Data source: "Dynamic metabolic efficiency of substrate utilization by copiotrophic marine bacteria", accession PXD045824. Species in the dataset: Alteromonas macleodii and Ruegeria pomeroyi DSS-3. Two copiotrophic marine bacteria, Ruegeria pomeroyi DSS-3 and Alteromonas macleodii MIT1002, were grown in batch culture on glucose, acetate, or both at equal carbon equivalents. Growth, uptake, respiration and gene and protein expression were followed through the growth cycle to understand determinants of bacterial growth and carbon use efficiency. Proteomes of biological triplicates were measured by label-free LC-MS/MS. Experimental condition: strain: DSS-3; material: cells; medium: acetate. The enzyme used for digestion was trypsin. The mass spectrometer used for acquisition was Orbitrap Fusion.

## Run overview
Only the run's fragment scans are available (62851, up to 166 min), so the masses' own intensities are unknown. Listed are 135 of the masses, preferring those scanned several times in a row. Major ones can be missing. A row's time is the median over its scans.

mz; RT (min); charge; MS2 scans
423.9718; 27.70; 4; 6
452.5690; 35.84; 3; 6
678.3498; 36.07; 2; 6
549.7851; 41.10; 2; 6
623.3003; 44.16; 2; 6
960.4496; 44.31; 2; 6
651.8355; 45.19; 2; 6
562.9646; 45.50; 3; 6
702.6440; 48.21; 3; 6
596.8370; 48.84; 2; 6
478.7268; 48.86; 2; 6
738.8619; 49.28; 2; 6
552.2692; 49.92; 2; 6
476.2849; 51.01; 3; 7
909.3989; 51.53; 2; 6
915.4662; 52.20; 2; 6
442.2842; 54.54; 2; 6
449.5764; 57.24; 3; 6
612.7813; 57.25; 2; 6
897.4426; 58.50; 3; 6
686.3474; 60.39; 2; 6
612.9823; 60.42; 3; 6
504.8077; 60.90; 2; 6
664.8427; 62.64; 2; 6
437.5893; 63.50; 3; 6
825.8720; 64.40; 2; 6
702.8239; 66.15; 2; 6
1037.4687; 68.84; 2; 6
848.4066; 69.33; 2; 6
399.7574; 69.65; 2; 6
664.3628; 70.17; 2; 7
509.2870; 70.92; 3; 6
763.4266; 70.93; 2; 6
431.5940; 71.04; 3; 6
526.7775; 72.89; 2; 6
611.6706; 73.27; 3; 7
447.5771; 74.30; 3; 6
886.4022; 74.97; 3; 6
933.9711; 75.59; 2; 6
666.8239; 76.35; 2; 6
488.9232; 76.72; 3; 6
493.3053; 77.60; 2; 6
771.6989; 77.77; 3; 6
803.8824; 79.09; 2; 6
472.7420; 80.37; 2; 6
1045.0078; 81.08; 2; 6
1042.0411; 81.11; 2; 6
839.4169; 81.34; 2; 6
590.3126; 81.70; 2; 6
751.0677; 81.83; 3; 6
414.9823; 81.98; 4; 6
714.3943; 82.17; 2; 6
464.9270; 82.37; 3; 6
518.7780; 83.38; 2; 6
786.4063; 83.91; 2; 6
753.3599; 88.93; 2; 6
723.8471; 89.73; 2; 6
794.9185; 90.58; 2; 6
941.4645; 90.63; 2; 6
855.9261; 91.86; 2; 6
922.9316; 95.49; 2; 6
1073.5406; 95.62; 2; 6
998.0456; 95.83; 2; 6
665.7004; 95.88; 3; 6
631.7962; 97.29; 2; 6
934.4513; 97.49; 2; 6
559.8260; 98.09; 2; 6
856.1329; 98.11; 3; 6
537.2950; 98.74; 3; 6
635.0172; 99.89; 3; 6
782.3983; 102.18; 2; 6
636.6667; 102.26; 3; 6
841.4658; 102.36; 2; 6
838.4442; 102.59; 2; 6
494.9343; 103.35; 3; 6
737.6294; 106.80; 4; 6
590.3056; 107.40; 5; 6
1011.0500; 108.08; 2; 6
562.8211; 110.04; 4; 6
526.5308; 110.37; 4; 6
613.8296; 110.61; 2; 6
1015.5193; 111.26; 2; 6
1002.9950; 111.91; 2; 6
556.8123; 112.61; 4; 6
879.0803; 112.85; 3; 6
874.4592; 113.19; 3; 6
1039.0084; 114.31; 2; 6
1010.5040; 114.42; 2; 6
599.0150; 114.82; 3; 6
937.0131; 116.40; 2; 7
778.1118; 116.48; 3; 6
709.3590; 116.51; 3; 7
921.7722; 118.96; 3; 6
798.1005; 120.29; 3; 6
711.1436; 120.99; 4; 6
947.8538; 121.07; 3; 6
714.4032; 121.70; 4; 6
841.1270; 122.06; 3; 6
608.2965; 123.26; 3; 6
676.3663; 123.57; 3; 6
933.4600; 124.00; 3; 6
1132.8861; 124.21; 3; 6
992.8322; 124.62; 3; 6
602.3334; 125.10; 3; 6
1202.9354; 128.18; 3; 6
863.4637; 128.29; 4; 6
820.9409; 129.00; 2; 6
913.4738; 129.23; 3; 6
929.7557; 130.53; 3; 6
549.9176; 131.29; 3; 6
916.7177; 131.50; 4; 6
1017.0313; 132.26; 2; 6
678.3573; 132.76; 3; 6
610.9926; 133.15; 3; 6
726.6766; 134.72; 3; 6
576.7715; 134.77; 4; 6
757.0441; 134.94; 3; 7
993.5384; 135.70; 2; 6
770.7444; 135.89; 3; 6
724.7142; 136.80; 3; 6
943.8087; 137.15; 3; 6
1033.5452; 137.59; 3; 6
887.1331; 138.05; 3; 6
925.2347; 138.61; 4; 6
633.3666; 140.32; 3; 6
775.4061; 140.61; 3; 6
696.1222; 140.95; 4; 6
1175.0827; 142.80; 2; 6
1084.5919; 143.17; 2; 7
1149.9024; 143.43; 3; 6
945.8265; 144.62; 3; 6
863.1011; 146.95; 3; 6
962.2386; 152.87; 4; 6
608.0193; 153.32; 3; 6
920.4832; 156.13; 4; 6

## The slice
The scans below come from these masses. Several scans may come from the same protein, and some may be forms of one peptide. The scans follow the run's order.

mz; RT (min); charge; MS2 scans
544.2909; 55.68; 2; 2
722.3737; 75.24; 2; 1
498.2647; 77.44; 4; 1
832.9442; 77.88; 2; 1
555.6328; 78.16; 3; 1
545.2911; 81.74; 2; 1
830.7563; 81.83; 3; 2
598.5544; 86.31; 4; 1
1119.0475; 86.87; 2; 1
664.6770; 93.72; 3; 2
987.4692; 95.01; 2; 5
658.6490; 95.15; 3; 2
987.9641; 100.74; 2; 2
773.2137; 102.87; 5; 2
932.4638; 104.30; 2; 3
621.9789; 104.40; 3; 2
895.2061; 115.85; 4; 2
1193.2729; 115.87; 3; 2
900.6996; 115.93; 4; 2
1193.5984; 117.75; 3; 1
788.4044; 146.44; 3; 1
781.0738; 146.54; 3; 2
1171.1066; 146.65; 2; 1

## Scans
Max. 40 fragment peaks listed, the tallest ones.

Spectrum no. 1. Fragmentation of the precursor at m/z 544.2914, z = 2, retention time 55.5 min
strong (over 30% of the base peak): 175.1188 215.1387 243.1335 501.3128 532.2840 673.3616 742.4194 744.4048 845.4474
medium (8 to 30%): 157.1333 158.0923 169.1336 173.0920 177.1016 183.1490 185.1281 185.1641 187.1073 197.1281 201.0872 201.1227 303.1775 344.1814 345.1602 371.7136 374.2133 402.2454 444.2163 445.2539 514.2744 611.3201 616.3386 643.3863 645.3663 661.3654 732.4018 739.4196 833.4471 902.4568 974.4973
Likeliest peptide: LETAGDVVAGR, secure, 99%
Annotation: 158.0923 is y1-NH3, 173.0920 is int. TA, 175.1188 is y1, 215.1387 is a2, 243.1335 is b2, 303.1775 is y3, 344.1814 is b3, 402.2454 is y4, 501.3128 is y5, 616.3386 is y6, 673.3616 is y7, 744.4048 is y8, 845.4474 is y9, 974.4973 is y10

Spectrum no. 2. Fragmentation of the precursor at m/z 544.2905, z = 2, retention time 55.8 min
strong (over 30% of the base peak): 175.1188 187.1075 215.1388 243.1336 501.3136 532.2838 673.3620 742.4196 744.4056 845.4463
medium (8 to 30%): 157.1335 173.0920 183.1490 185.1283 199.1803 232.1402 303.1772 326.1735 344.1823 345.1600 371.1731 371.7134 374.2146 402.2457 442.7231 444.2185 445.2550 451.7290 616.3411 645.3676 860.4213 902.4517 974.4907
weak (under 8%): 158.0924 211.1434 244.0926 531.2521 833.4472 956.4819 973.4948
The same precursor as scan 1 and at about the same time. Shared peaks include scan 1's y3, y4, y5, y6, y7, y8, y9 and y10.
Likeliest peptide: LETAGDVVAGR, secure, 99%
Annotation: 158.0924 is y1-NH3, 173.0920 is int. TA, 175.1188 is y1, 215.1388 is a2, 232.1402 is y2, 243.1336 is b2, 244.0926 is int. AGD, 303.1772 is y3, 326.1735 is b3-H2O, 344.1823 is b3, 402.2457 is y4, 501.3136 is y5, 616.3411 is y6, 673.3620 is y7, 744.4056 is y8, 845.4463 is y9, 956.4819 is y10-H2O, 974.4907 is y10

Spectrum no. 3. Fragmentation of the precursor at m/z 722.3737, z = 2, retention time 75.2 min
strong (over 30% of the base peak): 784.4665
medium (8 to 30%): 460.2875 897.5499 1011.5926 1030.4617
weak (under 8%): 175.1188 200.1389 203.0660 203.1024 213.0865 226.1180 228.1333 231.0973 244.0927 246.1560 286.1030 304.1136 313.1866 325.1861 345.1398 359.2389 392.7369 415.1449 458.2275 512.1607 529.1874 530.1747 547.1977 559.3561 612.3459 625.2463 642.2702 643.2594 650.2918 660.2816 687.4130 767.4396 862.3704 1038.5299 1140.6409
Likeliest peptide: SDTENLPQVTIAR, secure, 99%
Annotation: 175.1188 is y1, 200.1389 is int. NL-CO, 203.0660 is b2, 203.1024 is int. TE-CO, 213.0865 is int. TE-H2O, 226.1180 is int. PQ, 228.1333 is int. NL, 231.0973 is int. TE, 244.0927 is int. EN, 246.1560 is y2, 286.1030 is b3-H2O, 304.1136 is b3, 325.1861 is int. NLP, 345.1398 is int. TEN, 359.2389 is y3, 392.7369 is y7^2, 415.1449 is b4-H2O, 458.2275 is int. TENL, 460.2875 is y4, 529.1874 is b5-H2O, 530.1747 is b5-NH3, 547.1977 is b5, 559.3561 is y5, 612.3459 is y11-H2O^2, 642.2702 is b6-H2O, 643.2594 is b6-NH3, 660.2816 is b6, 687.4130 is y6, 767.4396 is y7-NH3, 784.4665 is y7, 897.5499 is y8, 1011.5926 is y9, 1140.6409 is y10
Likely also present: RDLINPSQNVPAPDMGTGER/3 at m/z 723.02, with 650.2918 is y6, 862.3704 is y8, 1030.4617 is y10, 1038.5299 is b9

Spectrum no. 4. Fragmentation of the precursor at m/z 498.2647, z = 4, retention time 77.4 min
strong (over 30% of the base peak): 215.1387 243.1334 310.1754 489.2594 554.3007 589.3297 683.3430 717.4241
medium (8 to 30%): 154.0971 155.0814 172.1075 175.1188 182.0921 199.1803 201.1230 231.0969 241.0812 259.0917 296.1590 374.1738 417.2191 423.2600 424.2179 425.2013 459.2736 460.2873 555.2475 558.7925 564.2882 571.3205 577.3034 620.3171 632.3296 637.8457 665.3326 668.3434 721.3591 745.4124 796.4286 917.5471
Likeliest peptide: LEEESKDIESLKETALR, secure, 99%
Annotation: 175.1188 is y1, 215.1387 is a2, 243.1334 is b2, 459.2736 is y8^2, 460.2873 is y4, 571.3205 is y5-H2O, 589.3297 is y5, 637.8457 is y11^2, 717.4241 is y6, 745.4124 is y13^2, 917.5471 is y8
Likely also present: QALEMLYK/2 at m/z 498.27, with 310.1754 is y2, 423.2600 is y3, 554.3007 is y4, 683.3430 is y5, 796.4286 is y6

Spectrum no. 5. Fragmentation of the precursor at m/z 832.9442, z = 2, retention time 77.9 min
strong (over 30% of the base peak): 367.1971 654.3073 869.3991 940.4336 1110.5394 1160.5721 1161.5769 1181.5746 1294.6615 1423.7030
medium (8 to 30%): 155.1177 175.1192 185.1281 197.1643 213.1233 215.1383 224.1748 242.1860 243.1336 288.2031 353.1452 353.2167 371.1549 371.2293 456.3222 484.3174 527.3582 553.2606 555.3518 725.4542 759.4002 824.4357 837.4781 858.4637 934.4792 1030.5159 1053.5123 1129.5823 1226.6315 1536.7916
Likeliest peptide: KLELAGLASQTGEGYK, secure, 99%
Annotation: 185.1281 is int. LA, 215.1383 is int. LE-CO, 224.1748 is b2-H2O, 242.1860 is b2, 243.1336 is int. LE, 353.2167 is b3-H2O, 367.1971 is y3, 371.2293 is b3, 484.3174 is b4, 527.3582 is a5, 553.2606 is y5, 555.3518 is b5, 654.3073 is y6, 725.4542 is b7, 824.4357 is precursor-NH3^2, 869.3991 is y8, 940.4336 is y9, 1053.5123 is y10, 1110.5394 is y11, 1181.5746 is y12, 1294.6615 is y13, 1423.7030 is y14, 1536.7916 is y15
Likely also present: KISYINAHGTSTPVGDVGEVEAVR/3 at m/z 833.77, with 175.1192 is y1, 759.4002 is y7, 858.4637 is y8, 1030.5159 is y10, 1129.5823 is y11, 1226.6315 is y12

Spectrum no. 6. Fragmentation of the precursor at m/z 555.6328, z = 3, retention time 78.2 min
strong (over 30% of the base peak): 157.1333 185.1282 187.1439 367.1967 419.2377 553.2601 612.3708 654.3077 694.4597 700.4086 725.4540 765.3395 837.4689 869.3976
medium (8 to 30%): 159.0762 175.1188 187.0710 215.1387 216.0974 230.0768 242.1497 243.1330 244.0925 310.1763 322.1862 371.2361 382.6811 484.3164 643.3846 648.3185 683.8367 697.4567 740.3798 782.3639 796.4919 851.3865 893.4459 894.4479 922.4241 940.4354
Same neutral mass as scan 5, in a different charge state and at about the same time. Recurring here: that scan's b4, b7, y3, y5, y6, y8 and y9.
Likeliest peptide: KLELAGLASQTGEGYK, secure, 99%
Annotation: 157.1333 is int. LA-CO, 159.0762 is int. AS, 185.1282 is int. LA, 187.0710 is int. GE, 215.1387 is int. LE-CO, 216.0974 is int. SQ, 242.1497 is int. LAG, 243.1330 is int. LE, 244.0925 is int. GEG, 310.1763 is y2, 367.1967 is y3, 382.6811 is y7-H2O^2, 484.3164 is b4, 553.2601 is y5, 612.3708 is b6, 654.3077 is y6, 697.4567 is a7, 725.4540 is b7, 765.3395 is y7-NH3, 782.3639 is y7, 796.4919 is b8, 851.3865 is y8-H2O, 869.3976 is y8, 922.4241 is y9-H2O, 940.4354 is y9

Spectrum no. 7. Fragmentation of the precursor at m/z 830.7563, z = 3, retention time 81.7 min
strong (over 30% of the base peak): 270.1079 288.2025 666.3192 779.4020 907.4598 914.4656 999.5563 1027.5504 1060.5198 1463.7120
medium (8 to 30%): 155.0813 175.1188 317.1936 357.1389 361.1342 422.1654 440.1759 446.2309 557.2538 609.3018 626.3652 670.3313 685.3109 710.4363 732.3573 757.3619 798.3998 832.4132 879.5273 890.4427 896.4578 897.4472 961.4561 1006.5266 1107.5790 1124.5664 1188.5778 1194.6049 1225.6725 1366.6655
Likeliest peptide: VRQLENSSLPGDSTVQLGYEAAR, secure, 99%
Annotation: 155.0813 is int. PG, 175.1188 is y1, 270.1079 is int. PGD, 317.1936 is y3, 357.1389 is int. PGDS, 361.1342 is int. GDST, 446.2309 is y4, 557.2538 is int. PGDSTV, 609.3018 is y5, 626.3652 is b5, 666.3192 is y6, 732.3573 is y14^2, 779.4020 is y7, 832.4132 is y16^2, 890.4427 is y8-NH3, 896.4578 is b8-H2O, 897.4472 is b8-NH3, 907.4598 is y8, 914.4656 is b8, 999.5563 is a9, 1006.5266 is y9, 1027.5504 is b9, 1107.5790 is y10, 1194.6049 is y11, 1366.6655 is y13, 1463.7120 is y14

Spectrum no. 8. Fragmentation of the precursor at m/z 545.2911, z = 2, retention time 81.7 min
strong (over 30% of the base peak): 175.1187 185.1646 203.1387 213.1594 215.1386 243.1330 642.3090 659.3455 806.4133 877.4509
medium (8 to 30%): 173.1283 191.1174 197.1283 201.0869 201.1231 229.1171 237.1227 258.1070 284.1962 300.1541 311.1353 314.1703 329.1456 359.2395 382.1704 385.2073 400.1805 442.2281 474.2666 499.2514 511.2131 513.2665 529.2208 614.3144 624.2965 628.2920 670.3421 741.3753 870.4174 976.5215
Likeliest peptide: unknown
Several fragments fit a peptide of similar m/z: LVAFNADLAR/2 at m/z 545.31, with 175.1187 is y1, 213.1594 is b2, 284.1962 is b3, 359.2395 is y3, 474.2666 is y4, 659.3455 is y6, 806.4133 is y7, 877.4509 is y8, 976.5215 is y9

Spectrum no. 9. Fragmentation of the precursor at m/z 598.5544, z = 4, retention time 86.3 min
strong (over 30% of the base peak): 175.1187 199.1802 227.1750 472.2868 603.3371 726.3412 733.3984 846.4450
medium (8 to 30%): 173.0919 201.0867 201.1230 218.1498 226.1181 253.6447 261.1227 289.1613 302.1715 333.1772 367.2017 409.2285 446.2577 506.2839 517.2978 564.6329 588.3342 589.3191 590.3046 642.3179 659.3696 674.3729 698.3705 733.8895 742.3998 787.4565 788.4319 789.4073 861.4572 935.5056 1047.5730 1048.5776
Likeliest peptide: TAASPNSAPQAFEALGFGKKENR, probable, 90%
Annotation: 173.0919 is b2, 175.1187 is y1, 226.1181 is b3-H2O, 289.1613 is y2, 564.6329 is y15^3, 698.3705 is y12^2, 733.8895 is y13^2, 789.4073 is y14-NH3^2, 846.4450 is y15^2, 861.4572 is y7-NH3, 935.5056 is y8
Likely also present: LLVETDAPYLAPPPHR/3 at m/z 596.99, with 227.1750 is b2, 409.2285 is y3, 506.2839 is y4, 603.3371 is y5, 674.3729 is y6, 742.3998 is b7, 787.4565 is y7, 1047.5730 is y9

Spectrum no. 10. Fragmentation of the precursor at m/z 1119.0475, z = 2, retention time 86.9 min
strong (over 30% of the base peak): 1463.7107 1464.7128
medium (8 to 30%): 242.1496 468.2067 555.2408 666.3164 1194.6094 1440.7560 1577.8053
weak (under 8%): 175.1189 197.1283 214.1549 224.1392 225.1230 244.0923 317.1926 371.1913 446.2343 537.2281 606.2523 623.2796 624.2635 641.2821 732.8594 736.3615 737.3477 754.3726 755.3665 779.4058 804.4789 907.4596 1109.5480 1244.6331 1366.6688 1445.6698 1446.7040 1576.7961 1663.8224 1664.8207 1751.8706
Likeliest peptide: QLENSSLPGDSTVQLGYEAAR isolated at M+2, secure, 99%
Annotation: 175.1189 is y1, 214.1549 is a2, 224.1392 is b2-H2O, 225.1230 is b2-NH3, 242.1496 is b2, 244.0923 is int. EN, 317.1926 is y3, 371.1913 is b3, 446.2343 is y4, 468.2067 is b4-NH3, 555.2408 is b5-NH3, 641.2821 is b6-H2O, 666.3164 is y6, 754.3726 is b7-H2O, 779.4058 is y7, 907.4596 is y8, 1194.6094 is y11, 1366.6688 is y13, 1463.7107 is y14, 1464.7128 is y14 iso1, 1576.7961 is y15, 1577.8053 is y15 iso1, 1663.8224 is y16, 1664.8207 is y16 iso1

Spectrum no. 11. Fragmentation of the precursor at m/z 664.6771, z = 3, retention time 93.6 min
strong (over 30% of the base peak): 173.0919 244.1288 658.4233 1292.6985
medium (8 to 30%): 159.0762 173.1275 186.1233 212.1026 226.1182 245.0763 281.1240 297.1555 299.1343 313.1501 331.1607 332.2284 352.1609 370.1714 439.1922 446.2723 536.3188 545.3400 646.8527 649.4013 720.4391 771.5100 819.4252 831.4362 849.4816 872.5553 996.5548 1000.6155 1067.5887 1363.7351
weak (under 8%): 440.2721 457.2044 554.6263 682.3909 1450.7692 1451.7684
Against scan 9, this peptide measures about 399.18 Da lighter. Shared peaks include that scan's b2. Shifted by that mass, divided by the ion's charge: scan 9's y8 to 536.3188 (y5 here), y15^2 to 646.8527 (y12^2 here).
Likeliest peptide: TAASPNSAPQAFEALGFGKK, secure, 99%
Annotation: 159.0762 is int. AS, 173.0919 is b2, 186.1233 is int. GK, 212.1026 is int. PN, 226.1182 is b3-H2O, 244.1288 is b3, 281.1240 is int. SPN-H2O, 297.1555 is int. APQ, 299.1343 is int. SPN, 313.1501 is b4-H2O, 331.1607 is b4, 332.2284 is y3, 370.1714 is int. ASPN, 536.3188 is y5, 646.8527 is y12^2, 649.4013 is y6, 720.4391 is y7, 831.4362 is y16^2, 849.4816 is y8, 996.5548 is y9, 1067.5887 is y10, 1292.6985 is y12, 1363.7351 is y13, 1450.7692 is y14, 1451.7684 is y14 iso1

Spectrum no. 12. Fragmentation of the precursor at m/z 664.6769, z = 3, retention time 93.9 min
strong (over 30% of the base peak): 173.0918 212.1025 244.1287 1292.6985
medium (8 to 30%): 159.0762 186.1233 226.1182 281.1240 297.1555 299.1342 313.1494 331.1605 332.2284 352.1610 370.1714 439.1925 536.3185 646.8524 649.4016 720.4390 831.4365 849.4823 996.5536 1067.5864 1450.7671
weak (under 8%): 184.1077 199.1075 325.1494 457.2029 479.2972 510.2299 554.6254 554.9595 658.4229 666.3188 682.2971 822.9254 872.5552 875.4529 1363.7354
Same precursor as scan 11 and at about the same time. The peaks in common include that scan's y8, y9, y10, y12, y12^2, y13, y14 and y16^2.
Likeliest peptide: TAASPNSAPQAFEALGFGKK, secure, 99%
Annotation: 159.0762 is int. AS, 173.0918 is b2, 184.1077 is int. PN-CO, 186.1233 is int. GK, 212.1025 is int. PN, 226.1182 is b3-H2O, 244.1287 is b3, 281.1240 is int. SPN-H2O, 297.1555 is int. APQ, 299.1342 is int. SPN, 313.1494 is b4-H2O, 331.1605 is b4, 332.2284 is y3, 370.1714 is int. ASPN, 479.2972 is y4, 536.3185 is y5, 646.8524 is y12^2, 649.4016 is y6, 720.4390 is y7, 822.9254 is y16-NH3^2, 831.4365 is y16^2, 849.4823 is y8, 996.5536 is y9, 1067.5864 is y10, 1292.6985 is y12, 1363.7354 is y13, 1450.7671 is y14

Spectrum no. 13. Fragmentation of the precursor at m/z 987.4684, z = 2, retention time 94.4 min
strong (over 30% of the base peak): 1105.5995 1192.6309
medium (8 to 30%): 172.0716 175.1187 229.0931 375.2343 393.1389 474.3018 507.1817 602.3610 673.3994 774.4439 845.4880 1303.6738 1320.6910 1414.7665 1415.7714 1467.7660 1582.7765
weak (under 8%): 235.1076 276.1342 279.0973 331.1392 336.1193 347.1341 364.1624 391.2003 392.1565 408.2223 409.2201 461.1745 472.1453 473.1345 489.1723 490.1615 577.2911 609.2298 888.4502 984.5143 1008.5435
Likeliest peptide: NGGYDFQSPYATAQVSLR, secure, 99%
Annotation: 172.0716 is b2, 175.1187 is y1, 229.0931 is b3, 235.1076 is int. YA, 276.1342 is int. FQ, 279.0973 is int. YD, 336.1193 is int. GYD, 364.1624 is a4, 375.2343 is y3, 392.1565 is b4, 393.1389 is int. GGYD, 474.3018 is y4, 489.1723 is b5-H2O, 490.1615 is b5-NH3, 507.1817 is b5, 602.3610 is y5, 673.3994 is y6, 774.4439 is y7, 845.4880 is y8, 1008.5435 is y9, 1105.5995 is y10, 1192.6309 is y11, 1303.6738 is y12-NH3, 1320.6910 is y12, 1467.7660 is y13, 1582.7765 is y14

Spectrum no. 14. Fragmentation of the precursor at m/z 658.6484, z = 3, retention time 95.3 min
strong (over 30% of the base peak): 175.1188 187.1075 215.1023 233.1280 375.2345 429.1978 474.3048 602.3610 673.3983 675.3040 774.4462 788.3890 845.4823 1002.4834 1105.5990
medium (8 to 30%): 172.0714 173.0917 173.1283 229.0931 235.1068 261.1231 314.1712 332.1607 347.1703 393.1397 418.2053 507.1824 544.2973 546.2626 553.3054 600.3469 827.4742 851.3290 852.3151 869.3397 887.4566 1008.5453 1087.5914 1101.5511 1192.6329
Same neutral mass as scan 13, at another charge. The peaks in common include that scan's y4, y5, y6, y7, y8, y9, y10 and y11.
Likeliest peptide: NGGYDFQSPYATAQVSLR, secure, 99%
Annotation: 172.0714 is b2, 173.0917 is int. AT, 175.1188 is y1, 187.1075 is int. VS, 229.0931 is b3, 233.1280 is int. PY-CO, 235.1068 is int. YA, 261.1231 is int. PY, 332.1607 is int. PYA, 375.2345 is y3, 393.1397 is int. GGYD, 474.3048 is y4, 507.1824 is b5, 544.2973 is y10-H2O^2, 553.3054 is y10^2, 602.3610 is y5, 673.3983 is y6, 774.4462 is y7, 827.4742 is y8-H2O, 845.4823 is y8, 851.3290 is b8-H2O, 852.3151 is b8-NH3, 869.3397 is b8, 1008.5453 is y9, 1087.5914 is y10-H2O, 1105.5990 is y10, 1192.6329 is y11

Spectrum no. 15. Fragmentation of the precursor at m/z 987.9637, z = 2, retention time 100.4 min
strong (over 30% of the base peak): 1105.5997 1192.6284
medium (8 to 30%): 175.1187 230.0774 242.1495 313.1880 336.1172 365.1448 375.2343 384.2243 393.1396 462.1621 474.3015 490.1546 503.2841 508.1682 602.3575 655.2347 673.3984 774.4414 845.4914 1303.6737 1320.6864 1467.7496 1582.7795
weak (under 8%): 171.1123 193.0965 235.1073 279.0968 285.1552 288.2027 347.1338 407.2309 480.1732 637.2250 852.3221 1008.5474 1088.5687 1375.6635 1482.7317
Compared with scan 14, the neutral mass is about 0.99 Da heavier. The peaks in common include scan 14's y4, y5, y6, y7, y8, y9, y10 and y11. Shifted by that mass: scan 14's b3 to 230.0774, b5 to 508.1682.
Likeliest peptide: N[+0.9840]GGYDFQSPYATAQVSLR, secure, 98%
Annotation: 175.1187 is y1, 230.0774 is b3, 235.1073 is int. YA, 279.0968 is int. YD, 288.2027 is y2, 336.1172 is int. GYD, 365.1448 is a4, 375.2343 is y3, 393.1396 is b4, 474.3015 is y4, 480.1732 is a5, 490.1546 is b5-H2O, 508.1682 is b5, 602.3575 is y5, 637.2250 is b6-H2O, 655.2347 is b6, 673.3984 is y6, 774.4414 is y7, 845.4914 is y8, 852.3221 is b8-H2O, 1008.5474 is y9, 1088.5687 is y10-NH3, 1105.5997 is y10, 1192.6284 is y11, 1303.6737 is y12-NH3, 1320.6864 is y12, 1467.7496 is y13, 1582.7795 is y14

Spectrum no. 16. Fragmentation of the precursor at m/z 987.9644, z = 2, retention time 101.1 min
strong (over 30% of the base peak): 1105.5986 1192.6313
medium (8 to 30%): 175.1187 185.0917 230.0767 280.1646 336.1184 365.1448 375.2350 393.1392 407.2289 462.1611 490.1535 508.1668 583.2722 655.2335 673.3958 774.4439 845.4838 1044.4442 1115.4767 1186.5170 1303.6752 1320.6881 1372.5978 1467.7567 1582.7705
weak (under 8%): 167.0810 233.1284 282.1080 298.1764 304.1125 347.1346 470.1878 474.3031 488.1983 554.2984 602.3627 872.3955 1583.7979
The same precursor as scan 15. Recurring here: that scan's y6, y7, y8, y10, y11, y12, y13 and y14.
Likeliest peptide: N[+0.9840]GGYDFQSPYATAQVSLR, secure, 98%
Annotation: 167.0810 is int. SP-H2O, 175.1187 is y1, 185.0917 is int. SP, 230.0767 is b3, 336.1184 is int. GYD, 365.1448 is a4, 375.2350 is y3, 393.1392 is b4, 474.3031 is y4, 490.1535 is b5-H2O, 508.1668 is b5, 602.3627 is y5, 655.2335 is b6, 673.3958 is y6, 774.4439 is y7, 845.4838 is y8, 1105.5986 is y10, 1192.6313 is y11, 1320.6881 is y12, 1467.7567 is y13, 1582.7705 is y14

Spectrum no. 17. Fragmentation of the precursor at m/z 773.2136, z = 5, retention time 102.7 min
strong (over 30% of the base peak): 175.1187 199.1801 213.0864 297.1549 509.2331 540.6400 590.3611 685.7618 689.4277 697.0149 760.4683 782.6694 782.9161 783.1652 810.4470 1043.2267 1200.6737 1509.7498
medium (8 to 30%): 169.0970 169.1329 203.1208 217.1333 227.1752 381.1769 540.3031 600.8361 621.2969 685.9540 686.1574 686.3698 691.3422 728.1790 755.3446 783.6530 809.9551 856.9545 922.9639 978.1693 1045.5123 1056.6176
Likeliest peptide: LLPDPAQPVDADTLARPASSLDPAHIGSPAQAVSSLKR, uncertain, 60%
Annotation: 175.1187 is y1, 199.1801 is a2, 227.1752 is b2, 297.1549 is int. PAQ, 381.1769 is int. PDPA, 509.2331 is int. PDPAQ, 540.3031 is y16^3, 540.6400 is y16^3 iso1, 590.3611 is y5, 600.8361 is y12^2, 689.4277 is y6, 760.4683 is y7, 809.9551 is y16^2, 1043.2267 is y31^3, 1056.6176 is y10, 1200.6737 is y12

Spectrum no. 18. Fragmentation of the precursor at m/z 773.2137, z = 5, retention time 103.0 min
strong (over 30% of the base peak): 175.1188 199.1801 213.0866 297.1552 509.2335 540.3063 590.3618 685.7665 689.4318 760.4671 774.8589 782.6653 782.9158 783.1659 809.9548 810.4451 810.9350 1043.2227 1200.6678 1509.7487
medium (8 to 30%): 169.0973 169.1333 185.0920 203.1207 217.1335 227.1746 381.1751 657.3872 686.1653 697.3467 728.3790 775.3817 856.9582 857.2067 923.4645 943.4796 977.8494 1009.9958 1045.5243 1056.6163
Likeliest peptide: LLPDPAQPVDADTLARPASSLDPAHIGSPAQAVSSLKR, probable, 90%
Annotation: 175.1188 is y1, 199.1801 is a2, 227.1746 is b2, 297.1552 is int. PAQ, 381.1751 is int. PDPA, 509.2335 is int. PDPAQ, 540.3063 is y16^3, 590.3618 is y5, 657.3872 is y13^2, 689.4318 is y6, 760.4671 is y7, 809.9548 is y16^2, 977.8494 is y29^3, 1043.2227 is y31^3, 1056.6163 is y10, 1200.6678 is y12

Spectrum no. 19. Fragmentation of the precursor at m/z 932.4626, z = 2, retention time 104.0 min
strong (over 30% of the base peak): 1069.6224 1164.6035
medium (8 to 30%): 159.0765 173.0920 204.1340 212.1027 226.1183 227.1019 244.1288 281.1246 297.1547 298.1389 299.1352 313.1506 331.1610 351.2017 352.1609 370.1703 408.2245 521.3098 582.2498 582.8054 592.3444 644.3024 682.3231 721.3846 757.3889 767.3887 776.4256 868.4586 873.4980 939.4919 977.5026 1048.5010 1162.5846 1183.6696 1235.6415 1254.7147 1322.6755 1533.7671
Compared with scan 12, this peptide measures about 128.10 Da lighter. Shared peaks include that scan's b2, b3 and b4. Moved by the same mass: that scan's y3 to 204.1340 (y2 here), y4 to 351.2017 (y3 here), y5 to 408.2245 (y4 here), y6 to 521.3098 (y5 here), y7 to 592.3444 (y6 here).
Likeliest peptide: TAASPNSAPQAFEALGFGK, secure, 99%
Annotation: 159.0765 is int. AS, 173.0920 is b2, 204.1340 is y2, 212.1027 is int. PN, 226.1183 is b3-H2O, 244.1288 is b3, 281.1246 is int. SPN-H2O, 297.1547 is int. APQ, 299.1352 is int. SPN, 313.1506 is b4-H2O, 331.1610 is b4, 351.2017 is y3, 370.1703 is int. ASPN, 408.2245 is y4, 521.3098 is y5, 582.8054 is y11^2, 592.3444 is y6, 644.3024 is int. PQAFEA, 721.3846 is y7, 767.3887 is y15^2, 868.4586 is y8, 939.4919 is y9, 1164.6035 is y11, 1235.6415 is y12, 1322.6755 is y13, 1533.7671 is y15

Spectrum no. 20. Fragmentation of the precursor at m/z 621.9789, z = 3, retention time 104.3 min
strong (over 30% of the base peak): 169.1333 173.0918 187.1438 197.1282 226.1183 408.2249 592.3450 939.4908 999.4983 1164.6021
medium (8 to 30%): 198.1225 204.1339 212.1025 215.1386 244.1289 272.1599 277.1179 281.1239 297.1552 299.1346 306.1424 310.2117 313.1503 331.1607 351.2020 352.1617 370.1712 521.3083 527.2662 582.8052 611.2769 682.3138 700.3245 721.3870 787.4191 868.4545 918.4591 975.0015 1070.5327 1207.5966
The same neutral mass as scan 19, in a different charge state and at about the same time. The peaks in common include that scan's y4, y5, y6, y7, y8, y9, y11 and y11^2.
Likeliest peptide: TAASPNSAPQAFEALGFGK, secure, 99%
Annotation: 173.0918 is b2, 204.1339 is y2, 212.1025 is int. PN, 226.1183 is b3-H2O, 244.1289 is b3, 277.1179 is int. FE, 281.1239 is int. SPN-H2O, 297.1552 is int. APQ, 299.1346 is int. SPN, 313.1503 is b4-H2O, 331.1607 is b4, 351.2020 is y3, 370.1712 is int. ASPN, 408.2249 is y4, 521.3083 is y5, 582.8052 is y11^2, 592.3450 is y6, 611.2769 is b7-H2O, 682.3138 is b8-H2O, 700.3245 is b8, 721.3870 is y7, 868.4545 is y8, 939.4908 is y9, 1164.6021 is y11

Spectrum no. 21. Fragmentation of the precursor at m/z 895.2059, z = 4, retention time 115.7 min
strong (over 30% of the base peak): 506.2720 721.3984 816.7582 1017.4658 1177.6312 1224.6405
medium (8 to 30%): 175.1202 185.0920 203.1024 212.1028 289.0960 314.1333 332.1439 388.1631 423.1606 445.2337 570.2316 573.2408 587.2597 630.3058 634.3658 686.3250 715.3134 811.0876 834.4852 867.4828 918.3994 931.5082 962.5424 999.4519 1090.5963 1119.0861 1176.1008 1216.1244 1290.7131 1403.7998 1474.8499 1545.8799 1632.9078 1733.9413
Likeliest peptide: TTELGQC[+57.0215]QVIPNGGNFQTSAALLSQQISKPSFR, secure, 99%
Annotation: 175.1202 is y1, 185.0920 is b2-H2O, 203.1024 is b2, 212.1028 is int. PN, 289.0960 is int. QC[+57.0215], 314.1333 is b3-H2O, 332.1439 is b3, 388.1631 is int. C[+57.0215]QV, 445.2337 is b4, 506.2720 is y4, 587.2597 is int. PNGGNF, 630.3058 is b6, 634.3658 is y5, 721.3984 is y6, 816.7582 is y23^3, 834.4852 is y7, 867.4828 is y16^2, 918.3994 is b8, 931.5082 is y17^2, 962.5424 is y8, 999.4519 is b9-H2O, 1017.4658 is b9, 1090.5963 is y9, 1119.0861 is y21^2, 1176.1008 is y22^2, 1177.6312 is y10, 1216.1244 is y23-NH3^2, 1224.6405 is y23^2, 1290.7131 is y11, 1403.7998 is y12, 1474.8499 is y13, 1545.8799 is y14, 1632.9078 is y15, 1733.9413 is y16

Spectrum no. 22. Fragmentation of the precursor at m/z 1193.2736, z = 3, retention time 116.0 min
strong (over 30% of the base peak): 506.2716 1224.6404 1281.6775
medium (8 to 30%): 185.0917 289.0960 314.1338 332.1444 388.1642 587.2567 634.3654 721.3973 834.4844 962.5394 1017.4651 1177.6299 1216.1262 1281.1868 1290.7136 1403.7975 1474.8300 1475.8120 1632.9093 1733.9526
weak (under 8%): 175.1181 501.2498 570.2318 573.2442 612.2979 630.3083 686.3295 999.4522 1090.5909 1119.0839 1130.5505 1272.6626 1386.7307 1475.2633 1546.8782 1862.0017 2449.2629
Same neutral mass as scan 21, at another charge and at about the same time. Recurring here: scan 21's y10, y11, y12, y13, y15, y16, y21^2 and y23^2.
Likeliest peptide: TTELGQC[+57.0215]QVIPNGGNFQTSAALLSQQISKPSFR, secure, 99%
Annotation: 175.1181 is y1, 185.0917 is b2-H2O, 289.0960 is int. QC[+57.0215], 314.1338 is b3-H2O, 332.1444 is b3, 388.1642 is int. C[+57.0215]QV, 501.2498 is int. C[+57.0215]QVI, 506.2716 is y4, 587.2567 is int. PNGGNF, 612.2979 is b6-H2O, 630.3083 is b6, 634.3654 is y5, 721.3973 is y6, 834.4844 is y7, 962.5394 is y8, 999.4522 is b9-H2O, 1017.4651 is b9, 1090.5909 is y9, 1119.0839 is y21^2, 1130.5505 is b10, 1177.6299 is y10, 1216.1262 is y23-NH3^2, 1224.6404 is y23^2, 1272.6626 is y24-NH3^2, 1290.7136 is y11, 1403.7975 is y12, 1474.8300 is y13, 1632.9093 is y15, 1733.9526 is y16, 1862.0017 is y17

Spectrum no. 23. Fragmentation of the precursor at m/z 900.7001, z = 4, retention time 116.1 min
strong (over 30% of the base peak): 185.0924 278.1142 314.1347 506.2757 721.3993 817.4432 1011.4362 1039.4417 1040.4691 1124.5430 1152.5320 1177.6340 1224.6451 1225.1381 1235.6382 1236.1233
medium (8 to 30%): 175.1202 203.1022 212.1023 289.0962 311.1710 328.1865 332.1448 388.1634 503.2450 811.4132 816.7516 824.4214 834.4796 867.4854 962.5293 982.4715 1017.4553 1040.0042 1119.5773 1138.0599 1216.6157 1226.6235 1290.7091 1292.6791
Likeliest peptide: TTELGQC[+57.0215]QVIPNGGNFQTSAALLSQQISKPSFR plus a sodium ion in place of a proton (+21.982 Da), site not determined, uncertain, 40%
Annotation: 175.1202 is y1, 185.0924 is b2-H2O, 203.1022 is b2, 212.1023 is int. PN, 289.0962 is int. QC[+57.0215], 388.1634 is int. C[+57.0215]QV, 506.2757 is y4, 721.3993 is y6, 816.7516 is y23^3, 817.4432 is y7-NH3, 834.4796 is y7, 867.4854 is y16^2, 962.5293 is y8, 1039.4417 is b9, 1124.5430 is a10, 1152.5320 is b10, 1177.6340 is y10, 1224.6451 is y23^2, 1225.1381 is y23^2 iso1, 1290.7091 is y11

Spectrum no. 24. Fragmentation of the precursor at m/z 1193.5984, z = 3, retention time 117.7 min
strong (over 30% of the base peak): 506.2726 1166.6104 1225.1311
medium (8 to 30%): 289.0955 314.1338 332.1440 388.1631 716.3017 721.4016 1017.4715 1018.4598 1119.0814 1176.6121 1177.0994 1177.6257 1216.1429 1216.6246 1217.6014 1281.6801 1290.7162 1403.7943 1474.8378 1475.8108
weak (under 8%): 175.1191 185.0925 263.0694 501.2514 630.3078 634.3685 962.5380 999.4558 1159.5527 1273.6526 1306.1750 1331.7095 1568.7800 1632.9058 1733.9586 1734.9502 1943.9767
Against scan 22, this peptide measures about 0.97 Da heavier. Shared peaks include scan 22's y8, y10, y11, y12, y13, y15, y16 and y21^2. Shifted by that mass, divided by the ion's charge: scan 22's y23^2 to 1225.1311.
Likeliest peptide: TTELGQC[+57.0215]QVIPN[+0.9840]GGNFQTSAALLSQQISKPSFR, probable, 95%
Annotation: 175.1191 is y1, 185.0925 is b2-H2O, 289.0955 is int. QC[+57.0215], 314.1338 is b3-H2O, 332.1440 is b3, 388.1631 is int. C[+57.0215]QV, 501.2514 is int. C[+57.0215]QVI, 506.2726 is y4, 630.3078 is b6, 634.3685 is y5, 721.4016 is y6, 962.5380 is y8, 999.4558 is b9-H2O, 1017.4715 is b9, 1119.0814 is y21^2, 1176.6121 is y22^2, 1177.6257 is y10, 1216.1429 is y23-H2O^2, 1216.6246 is y23-NH3^2, 1225.1311 is y23^2, 1281.6801 is y24^2, 1290.7162 is y11, 1403.7943 is y12, 1474.8378 is y13, 1632.9058 is y15, 1733.9586 is y16, 1734.9502 is y16 iso1

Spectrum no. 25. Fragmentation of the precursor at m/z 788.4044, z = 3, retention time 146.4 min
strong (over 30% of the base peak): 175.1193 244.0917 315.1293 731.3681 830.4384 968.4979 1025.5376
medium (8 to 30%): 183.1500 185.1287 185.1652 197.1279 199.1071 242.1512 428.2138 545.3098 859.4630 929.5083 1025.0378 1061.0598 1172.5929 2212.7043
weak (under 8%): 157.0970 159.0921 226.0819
Likeliest peptide: DQAISMISPLIDQVVGELGAER plus a sodium ion in place of a proton (+21.982 Da), site not determined, uncertain, 40%
Annotation: 157.0970 is int. VG, 175.1193 is y1, 185.1287 is int. AI, 226.0819 is b2-H2O, 242.1512 is int. LGA, 244.0917 is b2, 315.1293 is b3, 428.2138 is b4, 545.3098 is y5, 731.3681 is y7, 830.4384 is y8, 859.4630 is y16^2, 929.5083 is y9, 968.4979 is y18^2, 1025.0378 is y19^2

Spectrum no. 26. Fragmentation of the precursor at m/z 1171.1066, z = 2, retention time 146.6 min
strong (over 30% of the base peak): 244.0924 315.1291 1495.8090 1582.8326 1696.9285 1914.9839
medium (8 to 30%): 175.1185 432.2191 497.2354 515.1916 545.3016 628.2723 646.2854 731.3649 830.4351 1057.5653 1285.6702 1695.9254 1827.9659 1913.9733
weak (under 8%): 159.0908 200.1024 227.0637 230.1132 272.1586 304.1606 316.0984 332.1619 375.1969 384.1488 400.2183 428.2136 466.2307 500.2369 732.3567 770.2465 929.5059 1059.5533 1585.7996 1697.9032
Likeliest peptide: DQAISMISPLIDQVVGELGAER, secure, 99%
Annotation: 175.1185 is y1, 200.1024 is int. QA, 227.0637 is b2-NH3, 244.0924 is b2, 272.1586 is int. AIS, 304.1606 is y2, 315.1291 is b3, 332.1619 is int. ISM, 375.1969 is y3, 400.2183 is a4, 428.2136 is b4, 432.2191 is y4, 497.2354 is b5-H2O, 545.3016 is y5, 628.2723 is b6-H2O, 646.2854 is b6, 731.3649 is y7, 830.4351 is y8, 929.5059 is y9, 1057.5653 is y10, 1285.6702 is y12, 1495.8090 is y14, 1582.8326 is y15, 1695.9254 is y16, 1696.9285 is y16 iso1

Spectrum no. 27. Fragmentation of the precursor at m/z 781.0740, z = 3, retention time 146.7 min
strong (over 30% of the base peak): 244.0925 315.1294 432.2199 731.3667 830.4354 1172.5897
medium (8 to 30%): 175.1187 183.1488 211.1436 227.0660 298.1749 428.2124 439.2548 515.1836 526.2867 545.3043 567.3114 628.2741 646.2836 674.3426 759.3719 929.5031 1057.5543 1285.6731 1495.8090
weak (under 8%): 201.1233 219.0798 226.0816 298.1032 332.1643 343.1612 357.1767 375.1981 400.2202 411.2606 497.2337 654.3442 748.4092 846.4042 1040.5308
The same neutral mass as scan 26, in a different charge state and at about the same time. Shared peaks include that scan's y4, y5, y7, y8, y9, y10, y12 and y14.
Likeliest peptide: DQAISMISPLIDQVVGELGAER, secure, 99%
Annotation: 175.1187 is y1, 183.1488 is int. PL-CO, 201.1233 is int. IS, 211.1436 is int. PL, 219.0798 is int. SM, 226.0816 is b2-H2O, 227.0660 is b2-NH3, 244.0925 is b2, 298.1032 is b3-NH3, 298.1749 is int. ISP, 315.1294 is b3, 332.1643 is int. ISM, 343.1612 is int. DQV, 357.1767 is int. IDQ, 375.1981 is y3, 400.2202 is a4, 411.2606 is int. ISPL, 428.2124 is b4, 432.2199 is y4, 439.2548 is int. PLID, 497.2337 is b5-H2O, 545.3043 is y5, 567.3114 is int. PLIDQ, 628.2741 is b6-H2O, 646.2836 is b6, 674.3426 is y6, 731.3667 is y7, 748.4092 is y14^2, 759.3719 is b7, 830.4354 is y8, 846.4042 is b8, 929.5031 is y9, 1040.5308 is y10-NH3, 1057.5543 is y10, 1172.5897 is y11, 1285.6731 is y12, 1495.8090 is y14

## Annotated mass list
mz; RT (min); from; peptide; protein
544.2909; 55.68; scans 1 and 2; LETAGDVVAGR; Na/Pi-cotransporter family protein (Q5LL18)
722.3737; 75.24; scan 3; SDTENLPQVTIAR; Esterase-lipase (V5XJP1)
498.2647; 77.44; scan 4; LEEESKDIESLKETALR; Esterase-lipase (V5XJP1)
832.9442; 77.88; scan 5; KLELAGLASQTGEGYK; Esterase-lipase (V5XJP1)
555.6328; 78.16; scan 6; KLELAGLASQTGEGYK; Esterase-lipase (V5XJP1)
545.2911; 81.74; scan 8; unknown; -
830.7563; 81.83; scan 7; VRQLENSSLPGDSTVQLGYEAAR; Esterase-lipase (V5XJP1)
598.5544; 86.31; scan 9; TAASPNSAPQAFEALGFGKKENR; Lipoprotein (V5UYD5)
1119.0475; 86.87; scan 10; QLENSSLPGDSTVQLGYEAAR isolated at M+2; Esterase-lipase (V5XJP1)
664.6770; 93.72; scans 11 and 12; TAASPNSAPQAFEALGFGKK; Lipoprotein (V5UYD5)
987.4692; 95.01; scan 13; NGGYDFQSPYATAQVSLR; Lipoprotein (V5UYD5)
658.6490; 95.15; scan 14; NGGYDFQSPYATAQVSLR; Lipoprotein (V5UYD5)
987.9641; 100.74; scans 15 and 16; N[+0.9840]GGYDFQSPYATAQVSLR; Lipoprotein (V5UYD5)
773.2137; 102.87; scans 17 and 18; LLPDPAQPVDADTLARPASSLDPAHIGSPAQAVSSLKR; Na/Pi-cotransporter family protein (Q5LL18)
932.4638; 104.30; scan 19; TAASPNSAPQAFEALGFGK; Lipoprotein (V5UYD5)
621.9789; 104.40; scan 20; TAASPNSAPQAFEALGFGK; Lipoprotein (V5UYD5)
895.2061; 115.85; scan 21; TTELGQC[+57.0215]QVIPNGGNFQTSAALLSQQISKPSFR; Lipoprotein (V5UYD5)
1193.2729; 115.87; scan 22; TTELGQC[+57.0215]QVIPNGGNFQTSAALLSQQISKPSFR; Lipoprotein (V5UYD5)
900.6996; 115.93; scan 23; TTELGQC[+57.0215]QVIPNGGNFQTSAALLSQQISKPSFR with a sodium ion in place of a proton (+21.982 Da); the site is not settled (only a guess); Lipoprotein (V5UYD5), if the peptide is right
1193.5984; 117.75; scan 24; TTELGQC[+57.0215]QVIPN[+0.9840]GGNFQTSAALLSQQISKPSFR; Lipoprotein (V5UYD5)
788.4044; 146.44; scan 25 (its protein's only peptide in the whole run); DQAISMISPLIDQVVGELGAER, carrying a sodium ion in place of a proton (+21.982 Da) at an undetermined site (only a guess); Transcriptional regulator, putative (Q5LWM5), if the peptide is right (rests on one peptide)
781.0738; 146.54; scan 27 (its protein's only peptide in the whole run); DQAISMISPLIDQVVGELGAER; Transcriptional regulator, putative (Q5LWM5) (rests on one peptide)
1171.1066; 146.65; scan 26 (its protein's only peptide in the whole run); DQAISMISPLIDQVVGELGAER; Transcriptional regulator, putative (Q5LWM5) (rests on one peptide)

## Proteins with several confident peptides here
- Scans 1, 2 and 18: 2 peptides of Na/Pi-cotransporter family protein (SPOA0211, Q5LL18). These scans cover residues 306-343 and 418-428 of its 560 residues. Scan 17 may belong here too.
- Scans 3, 4, 5, 6, 7 and 10: 5 peptides of Esterase-lipase (SPOA0087a, V5XJP1). These scans cover residues 35-47, 87-109 and 180-212 of its 226 residues.
- Scans 9, 11, 12, 13, 14, 15, 16, 19, 20, 21, 22 and 24: 5 peptides of Lipoprotein (SPO0346a, V5UYD5). These scans cover residues 53-93 and 99-131 of its 169 residues. Scan 23 may belong here too.